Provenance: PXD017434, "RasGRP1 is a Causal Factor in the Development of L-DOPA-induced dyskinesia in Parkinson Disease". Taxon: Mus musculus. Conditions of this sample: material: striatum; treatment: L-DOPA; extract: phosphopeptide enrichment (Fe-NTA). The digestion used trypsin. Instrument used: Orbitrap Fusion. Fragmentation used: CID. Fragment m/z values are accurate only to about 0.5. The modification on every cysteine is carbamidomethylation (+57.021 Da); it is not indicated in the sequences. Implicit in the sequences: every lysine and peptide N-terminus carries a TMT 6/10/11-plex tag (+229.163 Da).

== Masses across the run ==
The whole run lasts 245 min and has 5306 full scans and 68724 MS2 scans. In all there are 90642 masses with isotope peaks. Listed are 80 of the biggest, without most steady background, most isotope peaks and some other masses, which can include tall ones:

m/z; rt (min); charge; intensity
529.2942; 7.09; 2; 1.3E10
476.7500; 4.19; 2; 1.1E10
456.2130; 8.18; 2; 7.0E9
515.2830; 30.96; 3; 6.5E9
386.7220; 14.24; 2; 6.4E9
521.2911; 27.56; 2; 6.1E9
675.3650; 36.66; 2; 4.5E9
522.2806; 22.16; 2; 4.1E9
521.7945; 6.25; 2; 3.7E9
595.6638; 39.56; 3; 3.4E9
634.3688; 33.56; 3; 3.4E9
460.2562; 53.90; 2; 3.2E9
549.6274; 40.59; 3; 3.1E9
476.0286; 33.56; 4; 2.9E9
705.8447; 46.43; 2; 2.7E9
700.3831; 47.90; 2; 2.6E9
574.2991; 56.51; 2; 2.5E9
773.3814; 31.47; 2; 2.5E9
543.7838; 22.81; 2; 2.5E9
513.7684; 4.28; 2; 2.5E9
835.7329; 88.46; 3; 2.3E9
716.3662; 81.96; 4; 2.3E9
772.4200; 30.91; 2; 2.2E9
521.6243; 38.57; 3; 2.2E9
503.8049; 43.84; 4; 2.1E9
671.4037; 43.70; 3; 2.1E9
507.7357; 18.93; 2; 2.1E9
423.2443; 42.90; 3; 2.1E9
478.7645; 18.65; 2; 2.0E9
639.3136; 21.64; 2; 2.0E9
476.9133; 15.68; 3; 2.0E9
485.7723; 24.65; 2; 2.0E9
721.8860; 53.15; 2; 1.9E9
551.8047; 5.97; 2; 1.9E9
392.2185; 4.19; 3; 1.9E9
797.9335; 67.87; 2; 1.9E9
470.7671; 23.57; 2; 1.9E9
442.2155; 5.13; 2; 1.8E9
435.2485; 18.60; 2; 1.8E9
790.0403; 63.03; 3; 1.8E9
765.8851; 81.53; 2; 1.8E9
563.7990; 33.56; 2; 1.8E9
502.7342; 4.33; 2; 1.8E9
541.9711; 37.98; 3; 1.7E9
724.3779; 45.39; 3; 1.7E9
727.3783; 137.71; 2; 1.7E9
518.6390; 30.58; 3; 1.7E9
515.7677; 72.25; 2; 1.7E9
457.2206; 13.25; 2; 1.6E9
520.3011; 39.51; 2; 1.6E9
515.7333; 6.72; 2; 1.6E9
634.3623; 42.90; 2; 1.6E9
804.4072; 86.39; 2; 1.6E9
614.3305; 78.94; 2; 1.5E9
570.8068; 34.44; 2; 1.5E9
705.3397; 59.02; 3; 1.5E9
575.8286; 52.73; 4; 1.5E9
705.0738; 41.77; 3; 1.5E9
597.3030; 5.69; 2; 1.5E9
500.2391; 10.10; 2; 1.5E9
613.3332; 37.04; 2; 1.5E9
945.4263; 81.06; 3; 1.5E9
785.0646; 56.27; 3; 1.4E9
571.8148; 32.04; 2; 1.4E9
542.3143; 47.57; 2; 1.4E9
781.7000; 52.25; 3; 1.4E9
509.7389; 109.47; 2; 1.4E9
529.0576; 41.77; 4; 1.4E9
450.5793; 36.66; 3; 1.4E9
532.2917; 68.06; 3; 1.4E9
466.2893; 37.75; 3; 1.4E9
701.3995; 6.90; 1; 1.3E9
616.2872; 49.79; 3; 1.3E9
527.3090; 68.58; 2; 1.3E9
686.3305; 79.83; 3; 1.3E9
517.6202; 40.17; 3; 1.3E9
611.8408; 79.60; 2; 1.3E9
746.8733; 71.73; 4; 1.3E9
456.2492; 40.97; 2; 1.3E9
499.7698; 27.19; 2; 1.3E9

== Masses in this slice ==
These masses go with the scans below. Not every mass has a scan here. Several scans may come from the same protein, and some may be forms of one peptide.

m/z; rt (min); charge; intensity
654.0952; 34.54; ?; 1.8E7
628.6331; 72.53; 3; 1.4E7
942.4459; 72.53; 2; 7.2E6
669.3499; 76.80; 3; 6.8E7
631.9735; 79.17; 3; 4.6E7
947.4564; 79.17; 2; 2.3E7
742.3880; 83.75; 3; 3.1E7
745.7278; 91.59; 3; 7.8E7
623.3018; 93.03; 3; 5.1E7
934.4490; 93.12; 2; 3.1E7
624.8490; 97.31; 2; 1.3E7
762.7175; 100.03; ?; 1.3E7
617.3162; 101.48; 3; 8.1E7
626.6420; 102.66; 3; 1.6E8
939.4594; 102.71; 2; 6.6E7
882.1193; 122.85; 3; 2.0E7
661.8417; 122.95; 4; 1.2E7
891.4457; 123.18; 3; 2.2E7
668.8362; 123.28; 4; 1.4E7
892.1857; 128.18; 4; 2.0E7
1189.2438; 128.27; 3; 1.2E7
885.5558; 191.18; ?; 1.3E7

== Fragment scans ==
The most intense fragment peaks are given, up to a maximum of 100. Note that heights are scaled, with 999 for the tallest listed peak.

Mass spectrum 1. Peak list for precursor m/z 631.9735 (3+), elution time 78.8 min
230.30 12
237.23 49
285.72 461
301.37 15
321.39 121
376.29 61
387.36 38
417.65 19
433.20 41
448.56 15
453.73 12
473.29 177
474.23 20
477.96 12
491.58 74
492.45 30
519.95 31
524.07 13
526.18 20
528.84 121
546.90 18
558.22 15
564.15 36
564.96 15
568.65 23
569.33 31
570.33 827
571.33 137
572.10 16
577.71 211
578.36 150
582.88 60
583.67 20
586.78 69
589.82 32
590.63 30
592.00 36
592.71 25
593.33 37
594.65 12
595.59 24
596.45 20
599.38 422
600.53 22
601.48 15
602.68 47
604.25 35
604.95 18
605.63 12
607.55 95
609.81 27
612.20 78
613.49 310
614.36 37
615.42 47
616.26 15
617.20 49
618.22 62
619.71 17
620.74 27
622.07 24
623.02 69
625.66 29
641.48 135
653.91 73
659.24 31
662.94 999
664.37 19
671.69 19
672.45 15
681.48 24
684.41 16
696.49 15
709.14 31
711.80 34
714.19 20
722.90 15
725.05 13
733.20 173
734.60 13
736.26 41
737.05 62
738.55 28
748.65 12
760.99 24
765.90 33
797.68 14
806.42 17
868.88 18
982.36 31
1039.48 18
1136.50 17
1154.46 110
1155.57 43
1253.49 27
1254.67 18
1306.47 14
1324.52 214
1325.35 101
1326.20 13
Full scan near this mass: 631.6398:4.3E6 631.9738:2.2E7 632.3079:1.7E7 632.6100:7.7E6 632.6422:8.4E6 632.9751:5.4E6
Explained peaks: 376.29 = y1, 473.29 = y2, 237.23 = y2 2+, 570.33 = y3, 285.72 = y3 2+, 641.48 = y4, 321.39 = y4 2+, 659.24 = b3, 982.36 = b6, 1154.46 = b8, 577.71 = b8 2+, 1253.49 = b9, 1324.52 = b10, 662.94 = b10 2+, 528.84 = b8-H3PO4 2+, 613.49 = b10-H3PO4 2+, 599.38 = precursor-H3PO4 3+, 571.33 = y3 13C, 1254.67 = b9 13C, 1325.35 = b10 13C
Best candidate: DM[Oxidation]S[Phospho]PPEGDVAPPK [secure]

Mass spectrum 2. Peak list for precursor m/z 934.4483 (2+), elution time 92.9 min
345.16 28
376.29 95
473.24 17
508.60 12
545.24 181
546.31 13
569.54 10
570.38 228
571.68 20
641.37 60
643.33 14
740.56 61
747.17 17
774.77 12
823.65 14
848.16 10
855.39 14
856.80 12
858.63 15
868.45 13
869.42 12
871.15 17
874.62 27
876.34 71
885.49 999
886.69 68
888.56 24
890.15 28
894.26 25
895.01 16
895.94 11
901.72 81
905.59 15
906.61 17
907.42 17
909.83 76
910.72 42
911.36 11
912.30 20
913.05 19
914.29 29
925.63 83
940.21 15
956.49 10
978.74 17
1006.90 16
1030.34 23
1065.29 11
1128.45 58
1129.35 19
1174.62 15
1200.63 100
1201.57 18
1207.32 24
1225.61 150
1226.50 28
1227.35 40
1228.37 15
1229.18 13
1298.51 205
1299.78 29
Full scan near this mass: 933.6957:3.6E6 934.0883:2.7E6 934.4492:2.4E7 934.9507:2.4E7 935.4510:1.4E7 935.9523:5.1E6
Explained peaks: 376.29 = y1, 570.38 = y3, 641.37 = y4, 740.56 = y5, 1225.61 = y10, 345.16 = b1, 1128.45 = b8, 1227.35 = b9, 1298.51 = b10, 545.24 = b3-H3PO4, 1030.34 = b8-H3PO4, 1200.63 = b10-H3PO4, 885.49 = precursor-H3PO4 2+, 925.63 = precursor-H2O 2+, 546.31 = b3-H3PO4 13C, 1201.57 = b10-H3PO4 13C, 1226.50 = y10 13C, 1228.37 = b9 13C
Best candidate: DMS[Phospho]PSEGDVAPPK [probable]

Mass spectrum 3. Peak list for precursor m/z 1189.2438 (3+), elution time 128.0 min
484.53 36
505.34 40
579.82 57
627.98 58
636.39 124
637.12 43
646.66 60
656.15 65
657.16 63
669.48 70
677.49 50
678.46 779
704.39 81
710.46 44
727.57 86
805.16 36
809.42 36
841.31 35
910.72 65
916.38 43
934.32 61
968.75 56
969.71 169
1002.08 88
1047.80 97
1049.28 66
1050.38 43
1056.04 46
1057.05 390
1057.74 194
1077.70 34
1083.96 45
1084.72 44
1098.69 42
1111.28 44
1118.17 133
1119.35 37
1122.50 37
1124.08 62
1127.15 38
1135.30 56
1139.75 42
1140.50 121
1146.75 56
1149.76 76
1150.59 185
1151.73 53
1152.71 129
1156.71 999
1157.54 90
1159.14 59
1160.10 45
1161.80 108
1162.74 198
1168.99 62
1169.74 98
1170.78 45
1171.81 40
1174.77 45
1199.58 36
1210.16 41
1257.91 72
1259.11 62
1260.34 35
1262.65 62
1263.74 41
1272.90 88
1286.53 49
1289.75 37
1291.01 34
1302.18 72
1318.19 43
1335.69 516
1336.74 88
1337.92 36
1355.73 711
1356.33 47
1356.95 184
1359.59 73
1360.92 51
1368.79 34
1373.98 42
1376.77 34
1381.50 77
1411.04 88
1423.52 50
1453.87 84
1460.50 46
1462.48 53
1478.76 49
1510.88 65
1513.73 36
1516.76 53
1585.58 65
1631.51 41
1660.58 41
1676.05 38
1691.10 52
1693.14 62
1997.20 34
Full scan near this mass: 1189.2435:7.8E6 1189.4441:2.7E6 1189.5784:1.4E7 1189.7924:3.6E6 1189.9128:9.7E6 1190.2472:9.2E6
Explained peaks: 704.39 = y6, 1047.80 = y9, 1161.80 = y10, 1262.65 = y11, 1478.76 = y13, 1057.05 = y19 2+, 646.66 = b4, 1272.90 = b8, 1453.87 = b9, 1152.71 = b17 2+, 1381.50 = b21 2+, 1098.69 = y20-H3PO4 2+, 1355.73 = b9-H3PO4, 678.46 = b9-H3PO4 2+, 505.34 = a3, 1156.71 = precursor-H3PO4 3+, 1263.74 = y11 13C
Best candidate: DTSLPKGDT[Phospho]PPPETITDTNLETPSDTER [favoured] / DTS[Phospho]LPKGDTPPPETITDTNLETPSDTER [outside chance] / DTSLPKGDTPPPET[Phospho]ITDTNLETPSDTER [outside chance] / DT[Phospho]SLPKGDTPPPETITDTNLETPSDTER [outside chance]

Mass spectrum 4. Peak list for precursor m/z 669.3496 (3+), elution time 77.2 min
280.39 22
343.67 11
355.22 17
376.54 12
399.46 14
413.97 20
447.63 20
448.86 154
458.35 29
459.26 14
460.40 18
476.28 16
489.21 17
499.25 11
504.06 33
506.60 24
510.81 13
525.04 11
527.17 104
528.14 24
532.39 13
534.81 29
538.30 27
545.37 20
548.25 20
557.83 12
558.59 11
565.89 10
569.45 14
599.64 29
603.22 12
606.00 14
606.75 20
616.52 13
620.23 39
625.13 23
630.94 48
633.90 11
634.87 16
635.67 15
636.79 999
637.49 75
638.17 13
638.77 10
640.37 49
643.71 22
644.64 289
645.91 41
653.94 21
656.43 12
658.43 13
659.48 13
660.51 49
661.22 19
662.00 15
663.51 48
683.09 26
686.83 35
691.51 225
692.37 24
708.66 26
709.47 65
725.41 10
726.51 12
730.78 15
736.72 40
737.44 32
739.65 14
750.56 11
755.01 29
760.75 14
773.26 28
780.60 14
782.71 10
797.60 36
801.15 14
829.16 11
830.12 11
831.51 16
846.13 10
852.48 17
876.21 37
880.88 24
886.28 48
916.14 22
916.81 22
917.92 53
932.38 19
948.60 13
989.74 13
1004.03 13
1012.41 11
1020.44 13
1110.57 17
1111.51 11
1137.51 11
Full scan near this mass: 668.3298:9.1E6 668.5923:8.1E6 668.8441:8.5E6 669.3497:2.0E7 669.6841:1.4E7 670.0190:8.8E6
Explained peaks: 797.60 = y5, 448.86 = y6 2+, 534.81 = y8 2+, 599.64 = y9 2+, 691.51 = y11 2+, 458.35 = b2, 625.13 = b3, 709.47 = y4-NH3, 527.17 = b3-H3PO4, 640.37 = b11-H3PO4 2+, 636.79 = precursor-H3PO4 3+, 528.14 = b3-H3PO4 13C
Best candidate: DLS[Phospho]PSEGDVAPPKR [favoured] / DLSPS[Phospho]EGDVAPPKR [outside chance]

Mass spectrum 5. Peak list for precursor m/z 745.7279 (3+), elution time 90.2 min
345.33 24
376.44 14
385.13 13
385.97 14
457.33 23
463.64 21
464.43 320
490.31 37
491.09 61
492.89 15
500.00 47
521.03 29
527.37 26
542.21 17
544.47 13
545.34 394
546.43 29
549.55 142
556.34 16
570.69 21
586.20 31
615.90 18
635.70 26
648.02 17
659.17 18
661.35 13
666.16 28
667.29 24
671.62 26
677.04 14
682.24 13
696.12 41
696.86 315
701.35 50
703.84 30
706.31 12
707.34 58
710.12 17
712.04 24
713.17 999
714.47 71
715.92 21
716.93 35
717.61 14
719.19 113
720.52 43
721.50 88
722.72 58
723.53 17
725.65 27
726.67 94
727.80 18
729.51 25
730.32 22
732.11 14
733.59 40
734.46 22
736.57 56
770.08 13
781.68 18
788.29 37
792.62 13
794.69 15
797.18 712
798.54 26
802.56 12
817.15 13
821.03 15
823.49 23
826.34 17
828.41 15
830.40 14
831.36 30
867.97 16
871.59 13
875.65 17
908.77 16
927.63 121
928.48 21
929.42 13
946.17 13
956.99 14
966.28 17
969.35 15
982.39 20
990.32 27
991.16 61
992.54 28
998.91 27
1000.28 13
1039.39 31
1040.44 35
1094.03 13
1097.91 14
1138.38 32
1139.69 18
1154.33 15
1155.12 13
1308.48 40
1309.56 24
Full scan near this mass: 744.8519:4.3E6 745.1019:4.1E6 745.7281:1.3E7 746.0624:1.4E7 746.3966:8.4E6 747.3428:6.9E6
Explained peaks: 733.59 = y2, 927.63 = y4, 464.43 = y4 2+, 549.55 = y6 2+, 797.18 = y11 2+, 345.33 = b1, 1138.38 = b8, 1308.48 = b10, 545.34 = b3-H3PO4, 1040.44 = b8-H3PO4, 713.17 = precursor-H3PO4 3+, 546.43 = b3-H3PO4 13C, 734.46 = y2 13C, 928.48 = y4 13C, 1309.56 = b10 13C
Best candidate: DMS[Phospho]PPEGDVAPPKK [secure]

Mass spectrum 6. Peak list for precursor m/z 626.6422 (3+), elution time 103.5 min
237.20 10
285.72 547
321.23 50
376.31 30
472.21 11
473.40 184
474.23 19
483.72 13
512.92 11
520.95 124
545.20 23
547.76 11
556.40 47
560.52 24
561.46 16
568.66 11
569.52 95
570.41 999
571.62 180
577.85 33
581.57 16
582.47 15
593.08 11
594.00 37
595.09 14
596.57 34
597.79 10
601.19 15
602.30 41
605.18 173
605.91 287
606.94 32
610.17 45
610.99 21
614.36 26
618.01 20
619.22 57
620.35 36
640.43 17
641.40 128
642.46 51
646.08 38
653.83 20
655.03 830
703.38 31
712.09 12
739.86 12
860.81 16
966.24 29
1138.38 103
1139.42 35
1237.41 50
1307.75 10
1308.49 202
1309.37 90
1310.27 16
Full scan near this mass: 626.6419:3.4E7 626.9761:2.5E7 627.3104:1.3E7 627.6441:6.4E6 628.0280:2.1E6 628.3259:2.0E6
Relative to scan 1, this peptide measures about 15.99 Da lighter. The peaks in common include scan 1's y1, y2, y3 2+, y4 and y4 2+. Shifted by that mass, divided by the ion's charge: that scan's b6 to 966.24, b8 to 1138.38, b9 to 1237.41, b10 to 1308.49, b10 2+ to 655.03.
Explained peaks: 376.31 = y1, 473.40 = y2, 285.72 = y3 2+, 641.40 = y4, 321.23 = y4 2+, 966.24 = b6, 1138.38 = b8, 1237.41 = b9, 619.22 = b9 2+, 1308.49 = b10, 655.03 = b10 2+, 545.20 = b3-H3PO4, 520.95 = b8-H3PO4 2+, 610.17 = b9-H2O 2+, 605.91 = b10-H3PO4 2+, 569.52 = b8 2+ or y9 2+, 474.23 = y2 13C, 642.46 = y4 13C, 1309.37 = b10 13C
Best candidate: DMS[Phospho]PPEGDVAPPK [secure]

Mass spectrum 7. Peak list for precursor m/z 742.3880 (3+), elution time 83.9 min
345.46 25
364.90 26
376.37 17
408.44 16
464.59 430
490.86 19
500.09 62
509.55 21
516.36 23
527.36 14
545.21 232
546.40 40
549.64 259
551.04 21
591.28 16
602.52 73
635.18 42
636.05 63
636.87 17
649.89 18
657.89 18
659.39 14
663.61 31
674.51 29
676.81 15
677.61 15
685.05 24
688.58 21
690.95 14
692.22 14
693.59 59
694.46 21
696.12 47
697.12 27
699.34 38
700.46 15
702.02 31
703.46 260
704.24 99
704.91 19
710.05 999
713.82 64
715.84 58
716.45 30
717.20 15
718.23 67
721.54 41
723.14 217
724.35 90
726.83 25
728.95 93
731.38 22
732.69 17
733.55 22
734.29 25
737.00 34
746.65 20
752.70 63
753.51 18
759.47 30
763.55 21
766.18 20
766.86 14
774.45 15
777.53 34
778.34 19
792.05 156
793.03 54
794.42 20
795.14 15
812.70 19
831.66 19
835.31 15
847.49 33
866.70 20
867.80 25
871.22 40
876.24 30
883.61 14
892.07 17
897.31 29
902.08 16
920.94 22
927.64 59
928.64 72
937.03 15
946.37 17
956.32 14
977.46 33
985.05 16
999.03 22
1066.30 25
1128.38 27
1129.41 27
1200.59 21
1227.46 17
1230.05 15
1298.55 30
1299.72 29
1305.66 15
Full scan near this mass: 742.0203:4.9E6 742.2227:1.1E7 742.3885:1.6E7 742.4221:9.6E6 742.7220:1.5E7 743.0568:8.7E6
Against scan 2, this peptide measures about 357.26 Da heavier. The peaks in common include that scan's b8 and b10. Moved by the same mass: that scan's y1 to 733.55 (y2 here), y3 to 927.64 (y4 here).
Explained peaks: 733.55 = y2, 927.64 = y4, 464.59 = y4 2+, 549.64 = y6 2+, 792.05 = y11 2+, 1128.38 = b8, 1298.55 = b10, 545.21 = b3-H3PO4, 1200.59 = b10-H3PO4, 710.05 = precursor-H3PO4 3+, 546.40 = b3-H3PO4 13C, 1299.72 = b10 13C
Best candidate: DMS[Phospho]PSEGDVAPPKK [probable]

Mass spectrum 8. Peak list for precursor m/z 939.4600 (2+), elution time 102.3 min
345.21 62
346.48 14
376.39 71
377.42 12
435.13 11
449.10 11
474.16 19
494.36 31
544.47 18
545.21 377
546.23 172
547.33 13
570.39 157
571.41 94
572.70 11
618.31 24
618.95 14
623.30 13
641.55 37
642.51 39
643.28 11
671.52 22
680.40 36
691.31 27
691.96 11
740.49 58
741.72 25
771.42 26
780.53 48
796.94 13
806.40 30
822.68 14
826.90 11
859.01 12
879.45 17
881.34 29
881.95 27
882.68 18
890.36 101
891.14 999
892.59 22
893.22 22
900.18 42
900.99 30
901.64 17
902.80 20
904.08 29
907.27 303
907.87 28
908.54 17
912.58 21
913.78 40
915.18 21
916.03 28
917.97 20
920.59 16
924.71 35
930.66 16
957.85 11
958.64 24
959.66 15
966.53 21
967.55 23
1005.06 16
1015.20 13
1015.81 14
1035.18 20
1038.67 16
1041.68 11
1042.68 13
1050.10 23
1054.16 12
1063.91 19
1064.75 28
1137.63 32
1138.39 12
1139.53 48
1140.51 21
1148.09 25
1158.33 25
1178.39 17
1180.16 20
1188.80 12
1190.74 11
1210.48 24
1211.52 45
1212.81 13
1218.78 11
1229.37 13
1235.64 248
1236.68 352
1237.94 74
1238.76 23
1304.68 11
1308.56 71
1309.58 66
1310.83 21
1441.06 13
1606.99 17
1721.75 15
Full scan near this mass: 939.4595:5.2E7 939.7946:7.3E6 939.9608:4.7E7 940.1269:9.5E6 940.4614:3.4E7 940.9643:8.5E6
Same neutral mass as scan 6, at another charge. Recurring here: scan 6's b6, b10, y1 and y4.
Explained peaks: 376.39 = y1, 570.39 = y3, 641.55 = y4, 912.58 = y7, 1235.64 = y10, 618.31 = y10 2+, 345.21 = b1, 966.53 = b6, 1308.56 = b10, 1304.68 = y11-H3PO4, 545.21 = b3-H3PO4, 642.51 = b4-H3PO4, 1139.53 = b9-H3PO4, 1210.48 = b10-H3PO4, 890.36 = precursor-H3PO4 2+, 377.42 = y1 13C, 546.23 = b3-H3PO4 13C, 1140.51 = b9-H3PO4 13C, 1309.58 = b10 13C
Best candidate: DMS[Phospho]PPEGDVAPPK [secure]

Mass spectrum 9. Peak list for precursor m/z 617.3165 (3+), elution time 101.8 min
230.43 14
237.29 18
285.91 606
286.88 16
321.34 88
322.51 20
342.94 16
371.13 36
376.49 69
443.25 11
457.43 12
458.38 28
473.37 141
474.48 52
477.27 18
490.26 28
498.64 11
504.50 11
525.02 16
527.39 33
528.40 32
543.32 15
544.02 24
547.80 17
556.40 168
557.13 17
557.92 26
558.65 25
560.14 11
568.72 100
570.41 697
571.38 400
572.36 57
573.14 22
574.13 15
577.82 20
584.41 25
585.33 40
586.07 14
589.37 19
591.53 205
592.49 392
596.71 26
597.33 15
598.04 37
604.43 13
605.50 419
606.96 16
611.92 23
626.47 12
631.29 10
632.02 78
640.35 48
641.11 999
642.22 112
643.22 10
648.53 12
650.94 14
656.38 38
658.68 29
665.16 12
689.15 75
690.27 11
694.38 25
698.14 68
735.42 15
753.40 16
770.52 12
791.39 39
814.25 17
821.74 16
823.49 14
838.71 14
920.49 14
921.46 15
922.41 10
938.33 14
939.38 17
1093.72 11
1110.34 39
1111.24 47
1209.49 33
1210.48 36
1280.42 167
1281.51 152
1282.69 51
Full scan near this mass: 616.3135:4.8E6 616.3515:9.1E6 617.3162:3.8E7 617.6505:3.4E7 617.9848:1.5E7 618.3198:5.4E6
Explained peaks: 473.37 = y2, 570.41 = y3, 285.91 = y3 2+, 321.34 = y4 2+, 458.38 = b2, 1110.34 = b8, 1209.49 = b9, 605.50 = b9 2+, 1280.42 = b10, 527.39 = b3-H3PO4, 791.39 = b5-H2O, 591.53 = b10-H3PO4 2+, 640.35 = b11-H3PO4 2+, 641.11 = b10 2+ or y4, 474.48 = y2 13C, 1281.51 = b10 13C
Best candidate: DLS[Phospho]PSEGDVAPPK [favoured] / DLSPS[Phospho]EGDVAPPK [outside chance]

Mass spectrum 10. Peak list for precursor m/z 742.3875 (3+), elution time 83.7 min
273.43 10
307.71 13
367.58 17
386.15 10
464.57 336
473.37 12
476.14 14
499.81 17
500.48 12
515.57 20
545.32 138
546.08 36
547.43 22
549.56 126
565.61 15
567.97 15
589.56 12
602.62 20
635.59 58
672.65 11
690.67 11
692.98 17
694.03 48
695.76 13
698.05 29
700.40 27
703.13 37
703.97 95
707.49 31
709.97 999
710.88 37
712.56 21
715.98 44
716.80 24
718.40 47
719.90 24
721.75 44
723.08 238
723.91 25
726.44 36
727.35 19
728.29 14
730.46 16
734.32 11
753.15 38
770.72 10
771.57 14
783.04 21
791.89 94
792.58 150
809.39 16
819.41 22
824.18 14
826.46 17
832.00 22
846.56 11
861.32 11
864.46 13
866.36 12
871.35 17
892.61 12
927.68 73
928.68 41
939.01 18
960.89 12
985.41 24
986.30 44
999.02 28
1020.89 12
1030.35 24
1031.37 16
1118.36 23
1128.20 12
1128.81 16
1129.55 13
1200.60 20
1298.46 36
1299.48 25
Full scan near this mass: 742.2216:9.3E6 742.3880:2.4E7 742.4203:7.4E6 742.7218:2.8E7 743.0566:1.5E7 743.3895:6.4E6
Same precursor as scan 7 and at about the same time. Recurring here: that scan's b10, y4, y4 2+, y6 2+ and y11 2+.
Explained peaks: 927.68 = y4, 464.57 = y4 2+, 549.56 = y6 2+, 635.59 = y8 2+, 791.89 = y11 2+, 1298.46 = b10, 783.04 = y11-H2O 2+, 545.32 = b3-H3PO4, 1030.35 = b8-H3PO4, 1129.55 = b9-H3PO4, 1200.60 = b10-H3PO4, 698.05 = b12-H3PO4 2+, 709.97 = precursor-H3PO4 3+, 928.68 = y4 13C, 1031.37 = b8-H3PO4 13C, 1299.48 = b10 13C
Best candidate: DMS[Phospho]PSEGDVAPPKK [probable] / DMSPS[Phospho]EGDVAPPKK [outside chance]

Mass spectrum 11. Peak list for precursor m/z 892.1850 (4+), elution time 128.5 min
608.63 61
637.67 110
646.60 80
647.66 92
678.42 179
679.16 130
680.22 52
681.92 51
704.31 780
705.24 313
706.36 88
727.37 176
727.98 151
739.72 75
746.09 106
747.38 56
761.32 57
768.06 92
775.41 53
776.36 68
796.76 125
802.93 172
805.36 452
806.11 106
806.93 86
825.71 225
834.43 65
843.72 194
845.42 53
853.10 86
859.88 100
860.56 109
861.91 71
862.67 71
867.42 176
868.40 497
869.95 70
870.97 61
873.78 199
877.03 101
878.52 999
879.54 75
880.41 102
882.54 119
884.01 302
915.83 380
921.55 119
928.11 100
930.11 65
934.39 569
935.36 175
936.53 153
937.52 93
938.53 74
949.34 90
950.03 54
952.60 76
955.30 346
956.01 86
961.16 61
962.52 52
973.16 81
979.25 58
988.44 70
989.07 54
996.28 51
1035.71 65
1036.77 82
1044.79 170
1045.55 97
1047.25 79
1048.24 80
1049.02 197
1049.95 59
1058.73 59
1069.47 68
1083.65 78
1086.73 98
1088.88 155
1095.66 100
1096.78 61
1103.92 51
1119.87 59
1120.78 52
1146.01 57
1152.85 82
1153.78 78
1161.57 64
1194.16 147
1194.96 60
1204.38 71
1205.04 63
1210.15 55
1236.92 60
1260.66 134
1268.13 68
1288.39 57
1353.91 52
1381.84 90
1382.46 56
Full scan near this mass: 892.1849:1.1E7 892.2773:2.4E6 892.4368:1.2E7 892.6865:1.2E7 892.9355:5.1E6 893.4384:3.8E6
Explained peaks: 704.31 = y6, 805.36 = y7, 934.39 = y8, 1161.57 = y10, 796.76 = y14 2+, 1205.04 = y21 2+, 1044.79 = b15 2+, 1152.85 = b17 2+, 1083.65 = b6-NH3, 678.42 = b9-H3PO4 2+, 775.41 = b11-H3PO4 2+, 727.37 = b9 2+ or b10-H3PO4 2+, 705.24 = y6 13C, 935.36 = y8 13C
Best candidate: DTSLPKGDT[Phospho]PPPETITDTNLETPSDTER [favoured] / DTS[Phospho]LPKGDTPPPETITDTNLETPSDTER [outside chance] / DT[Phospho]SLPKGDTPPPETITDTNLETPSDTER [outside chance]

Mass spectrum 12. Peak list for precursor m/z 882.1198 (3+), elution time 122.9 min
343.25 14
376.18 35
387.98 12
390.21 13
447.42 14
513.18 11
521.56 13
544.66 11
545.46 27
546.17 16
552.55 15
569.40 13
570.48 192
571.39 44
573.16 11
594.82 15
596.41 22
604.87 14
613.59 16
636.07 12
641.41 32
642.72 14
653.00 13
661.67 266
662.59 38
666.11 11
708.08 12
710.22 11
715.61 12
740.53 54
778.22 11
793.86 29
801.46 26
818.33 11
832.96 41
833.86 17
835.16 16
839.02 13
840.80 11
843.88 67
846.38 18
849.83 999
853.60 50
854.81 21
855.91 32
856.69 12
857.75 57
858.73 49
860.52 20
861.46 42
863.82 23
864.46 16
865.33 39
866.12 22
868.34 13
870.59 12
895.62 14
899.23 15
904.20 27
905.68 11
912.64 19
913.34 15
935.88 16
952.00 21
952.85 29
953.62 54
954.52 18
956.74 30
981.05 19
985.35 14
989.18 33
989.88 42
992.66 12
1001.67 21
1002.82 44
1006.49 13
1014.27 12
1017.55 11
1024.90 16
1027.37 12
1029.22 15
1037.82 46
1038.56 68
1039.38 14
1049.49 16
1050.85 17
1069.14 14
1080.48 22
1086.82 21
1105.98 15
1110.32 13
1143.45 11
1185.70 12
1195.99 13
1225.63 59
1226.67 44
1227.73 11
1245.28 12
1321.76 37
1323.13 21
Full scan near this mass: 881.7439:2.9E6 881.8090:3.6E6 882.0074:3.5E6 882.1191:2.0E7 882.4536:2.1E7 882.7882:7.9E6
Explained peaks: 376.18 = y1, 570.48 = y3, 641.41 = y4, 740.53 = y5, 1225.63 = y10, 545.46 = b3, 1001.67 = y17-H3PO4 2+, 1321.76 = b10-H3PO4, 661.67 = b10-H3PO4 2+, 904.20 = b15-H3PO4 2+, 989.18 = b17-H3PO4 2+, 849.83 = precursor-H3PO4 3+, 571.39 = y3 13C, 1226.67 = y10 13C
Best candidate: IMAPPERDLS[Phospho]PSEGDVAPPK [secure]

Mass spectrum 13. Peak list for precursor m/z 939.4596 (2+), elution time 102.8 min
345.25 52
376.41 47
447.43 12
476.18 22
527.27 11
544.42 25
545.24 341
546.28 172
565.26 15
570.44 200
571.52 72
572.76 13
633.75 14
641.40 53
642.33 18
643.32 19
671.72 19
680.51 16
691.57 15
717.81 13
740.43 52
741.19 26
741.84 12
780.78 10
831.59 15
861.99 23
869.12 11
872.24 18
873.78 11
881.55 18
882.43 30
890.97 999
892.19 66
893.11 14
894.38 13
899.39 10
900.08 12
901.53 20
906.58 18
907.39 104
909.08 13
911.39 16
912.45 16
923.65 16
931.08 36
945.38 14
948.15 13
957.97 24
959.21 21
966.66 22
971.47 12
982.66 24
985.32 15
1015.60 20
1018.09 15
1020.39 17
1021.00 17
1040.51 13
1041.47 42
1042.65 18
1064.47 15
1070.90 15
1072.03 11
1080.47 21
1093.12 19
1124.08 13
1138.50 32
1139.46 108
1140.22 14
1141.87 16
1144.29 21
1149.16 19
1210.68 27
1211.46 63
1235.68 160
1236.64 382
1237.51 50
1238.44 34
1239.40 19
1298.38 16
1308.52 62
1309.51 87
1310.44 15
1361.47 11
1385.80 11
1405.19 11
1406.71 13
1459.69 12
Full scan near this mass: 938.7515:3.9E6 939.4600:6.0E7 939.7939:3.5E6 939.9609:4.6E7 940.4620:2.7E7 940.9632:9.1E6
Same neutral mass as scan 6, in a different charge state. Recurring here: that scan's b10, y1 and y4.
Explained peaks: 376.41 = y1, 570.44 = y3, 641.40 = y4, 1041.47 = y8, 1235.68 = y10, 345.25 = b1, 476.18 = b2, 1308.52 = b10, 545.24 = b3-H3PO4, 642.33 = b4-H3PO4, 1040.51 = b8-H3PO4, 1139.46 = b9-H3PO4, 1210.68 = b10-H3PO4, 890.97 = precursor-H3PO4 2+, 571.52 = y3 13C, 1042.65 = y8 13C
Best candidate: DMS[Phospho]PPEGDVAPPK [secure]

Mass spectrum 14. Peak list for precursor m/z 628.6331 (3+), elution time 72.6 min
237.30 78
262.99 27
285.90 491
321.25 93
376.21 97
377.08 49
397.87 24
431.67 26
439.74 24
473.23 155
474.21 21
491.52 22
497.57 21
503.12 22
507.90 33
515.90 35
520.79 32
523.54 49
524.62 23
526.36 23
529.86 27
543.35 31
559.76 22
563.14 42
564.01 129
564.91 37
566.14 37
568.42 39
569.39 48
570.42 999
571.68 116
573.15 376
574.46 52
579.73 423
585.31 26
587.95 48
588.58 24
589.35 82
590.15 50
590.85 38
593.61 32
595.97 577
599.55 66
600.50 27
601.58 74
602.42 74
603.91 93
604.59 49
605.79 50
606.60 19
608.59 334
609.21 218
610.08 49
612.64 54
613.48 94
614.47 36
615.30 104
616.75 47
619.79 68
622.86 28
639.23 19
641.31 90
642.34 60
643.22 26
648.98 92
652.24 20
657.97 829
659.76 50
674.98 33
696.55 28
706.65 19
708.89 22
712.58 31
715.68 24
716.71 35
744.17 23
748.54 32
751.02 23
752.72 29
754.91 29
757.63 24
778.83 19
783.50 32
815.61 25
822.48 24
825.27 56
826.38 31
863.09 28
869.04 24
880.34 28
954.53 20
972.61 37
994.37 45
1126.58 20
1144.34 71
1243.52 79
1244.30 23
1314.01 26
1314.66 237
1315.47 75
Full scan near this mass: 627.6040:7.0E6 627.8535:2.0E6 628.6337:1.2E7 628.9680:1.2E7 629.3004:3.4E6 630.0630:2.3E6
Relative to scan 2, this peptide measures about 16.00 Da heavier. Recurring here: that scan's y1, y3 and y4. Shifted by that mass: that scan's b8 to 1144.34, b9 to 1243.52, b10 to 1314.66.
Explained peaks: 376.21 = y1, 473.23 = y2, 570.42 = y3, 285.90 = y3 2+, 641.31 = y4, 321.25 = y4 2+, 1144.34 = b8, 1243.52 = b9, 1314.66 = b10, 657.97 = b10 2+, 608.59 = b10-H3PO4 2+, 648.98 = b10-H2O 2+, 573.15 = b8 2+ or b9-H3PO4 2+, 613.48 = y10 2+ or b9-H2O 2+, 595.97 = precursor-H3PO4 3+, 1315.47 = b10 13C
Best candidate: DM[Oxidation]S[Phospho]PSEGDVAPPK [probable]

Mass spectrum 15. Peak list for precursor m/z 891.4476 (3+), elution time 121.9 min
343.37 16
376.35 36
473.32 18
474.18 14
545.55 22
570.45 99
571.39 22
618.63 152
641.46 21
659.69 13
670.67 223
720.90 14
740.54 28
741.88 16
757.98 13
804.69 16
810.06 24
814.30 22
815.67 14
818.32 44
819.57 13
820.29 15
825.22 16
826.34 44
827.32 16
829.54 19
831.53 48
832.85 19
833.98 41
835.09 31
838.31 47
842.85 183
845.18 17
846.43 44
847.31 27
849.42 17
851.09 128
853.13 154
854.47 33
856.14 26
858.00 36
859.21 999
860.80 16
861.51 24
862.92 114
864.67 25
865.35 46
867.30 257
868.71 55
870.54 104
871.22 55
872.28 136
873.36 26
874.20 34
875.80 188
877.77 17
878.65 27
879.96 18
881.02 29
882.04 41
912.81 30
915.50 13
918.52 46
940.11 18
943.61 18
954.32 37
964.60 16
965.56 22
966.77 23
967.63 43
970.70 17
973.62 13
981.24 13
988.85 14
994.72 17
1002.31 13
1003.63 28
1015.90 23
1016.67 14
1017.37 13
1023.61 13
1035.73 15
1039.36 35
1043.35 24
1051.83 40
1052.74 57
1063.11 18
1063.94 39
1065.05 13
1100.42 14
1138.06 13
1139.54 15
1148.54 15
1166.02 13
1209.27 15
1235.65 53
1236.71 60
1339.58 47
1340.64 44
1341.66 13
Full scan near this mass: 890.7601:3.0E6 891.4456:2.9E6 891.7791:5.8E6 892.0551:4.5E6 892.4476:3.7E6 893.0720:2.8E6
Compared with scan 8, this peptide measures about 794.42 Da heavier. Shared peaks include scan 8's y1, y3, y4, y10 and y10 2+.
Explained peaks: 376.35 = y1, 570.45 = y3, 641.46 = y4, 740.54 = y5, 1235.65 = y10, 618.63 = y10 2+, 545.55 = b3, 868.71 = b6, 881.02 = b13 2+, 670.67 = b10-H3PO4 2+, 859.21 = precursor-H3PO4 3+, 571.39 = y3 13C
Best candidate: IMAPPERDMS[Phospho]PPEGDVAPPK [secure]

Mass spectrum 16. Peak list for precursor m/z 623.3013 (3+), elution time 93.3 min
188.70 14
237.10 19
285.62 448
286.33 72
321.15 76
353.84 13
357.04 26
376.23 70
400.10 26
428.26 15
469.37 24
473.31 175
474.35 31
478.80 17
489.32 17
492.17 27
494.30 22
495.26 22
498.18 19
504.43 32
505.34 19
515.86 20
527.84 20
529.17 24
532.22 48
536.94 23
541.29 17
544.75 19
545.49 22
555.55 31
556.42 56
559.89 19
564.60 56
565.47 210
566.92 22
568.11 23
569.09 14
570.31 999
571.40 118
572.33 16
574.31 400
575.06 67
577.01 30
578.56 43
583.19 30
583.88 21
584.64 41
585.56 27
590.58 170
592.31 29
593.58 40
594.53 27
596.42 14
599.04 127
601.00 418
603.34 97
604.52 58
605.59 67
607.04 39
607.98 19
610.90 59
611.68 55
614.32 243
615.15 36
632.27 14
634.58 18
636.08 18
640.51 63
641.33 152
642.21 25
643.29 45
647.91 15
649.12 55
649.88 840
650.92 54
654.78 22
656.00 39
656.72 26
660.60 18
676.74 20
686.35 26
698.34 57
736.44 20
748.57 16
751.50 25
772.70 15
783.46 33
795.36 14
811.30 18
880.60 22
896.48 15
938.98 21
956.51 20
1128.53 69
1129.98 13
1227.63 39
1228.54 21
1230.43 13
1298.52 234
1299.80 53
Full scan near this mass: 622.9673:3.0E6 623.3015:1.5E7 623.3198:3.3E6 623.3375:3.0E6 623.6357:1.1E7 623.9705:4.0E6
Same neutral mass as scan 2, in a different charge state and at about the same time. A modification may sit on another residue here, which would move the fragments between the two sites. Recurring here: that scan's b8, b10, y1, y3 and y4.
Explained peaks: 376.23 = y1, 473.31 = y2, 570.31 = y3, 285.62 = y3 2+, 641.33 = y4, 321.15 = y4 2+, 1128.53 = b8, 614.32 = b9 2+, 1298.52 = b10, 649.88 = b10 2+, 515.86 = b8-H3PO4 2+, 565.47 = b9-H3PO4 2+, 601.00 = b10-H3PO4 2+, 590.58 = precursor-H3PO4 3+, 474.35 = y2 13C, 571.40 = y3 13C
Best candidate: DMSPS[Phospho]EGDVAPPK [favoured] / DMS[Phospho]PSEGDVAPPK [outside chance]

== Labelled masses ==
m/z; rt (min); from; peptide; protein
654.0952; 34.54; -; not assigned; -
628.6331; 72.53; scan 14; DM[Oxidation]S[Phospho]PSEGDVAPPK; Cracdl
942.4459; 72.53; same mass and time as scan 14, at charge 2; DM[Oxidation]S[Phospho]PSEGDVAPPK; Cracdl
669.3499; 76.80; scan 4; DLS[Phospho]PSEGDVAPPKR (site uncertain); Cracdl
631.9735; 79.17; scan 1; DM[Oxidation]S[Phospho]PPEGDVAPPK; Cracdl
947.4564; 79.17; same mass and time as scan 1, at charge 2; DM[Oxidation]S[Phospho]PPEGDVAPPK; Cracdl
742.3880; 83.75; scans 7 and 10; DMS[Phospho]PSEGDVAPPKK; Cracdl
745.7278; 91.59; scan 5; DMS[Phospho]PPEGDVAPPKK; Cracdl
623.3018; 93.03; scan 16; DMSPS[Phospho]EGDVAPPK (site uncertain); Cracdl
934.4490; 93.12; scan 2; DMS[Phospho]PSEGDVAPPK; Cracdl
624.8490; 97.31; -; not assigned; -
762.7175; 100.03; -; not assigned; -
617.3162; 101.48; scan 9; DLS[Phospho]PSEGDVAPPK (site uncertain); Cracdl
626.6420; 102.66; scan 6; DMS[Phospho]PPEGDVAPPK; Cracdl
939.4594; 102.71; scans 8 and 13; DMS[Phospho]PPEGDVAPPK; Cracdl
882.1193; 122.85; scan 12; IMAPPERDLS[Phospho]PSEGDVAPPK; Cracdl
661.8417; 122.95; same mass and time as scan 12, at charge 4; IMAPPERDLS[Phospho]PSEGDVAPPK; Cracdl
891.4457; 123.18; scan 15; IMAPPERDMS[Phospho]PPEGDVAPPK; Cracdl
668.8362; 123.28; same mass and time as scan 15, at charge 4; IMAPPERDMS[Phospho]PPEGDVAPPK; Cracdl
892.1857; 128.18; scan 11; DTSLPKGDT[Phospho]PPPETITDTNLETPSDTER (site uncertain); Cracdl
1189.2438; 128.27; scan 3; DTSLPKGDT[Phospho]PPPETITDTNLETPSDTER (site uncertain); Cracdl
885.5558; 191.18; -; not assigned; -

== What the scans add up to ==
- Scans 1, 2, 3, 4, 5, 6, 7, 8, 9, 10, 11, 12, 13, 14, 15 and 16: 9 peptides of Capping protein inhibiting regulator of actin like (Cracdl, E9Q3M9). These scans cover residues 498-518, 568-581, 603-623 and 652-679 of its 1175 residues.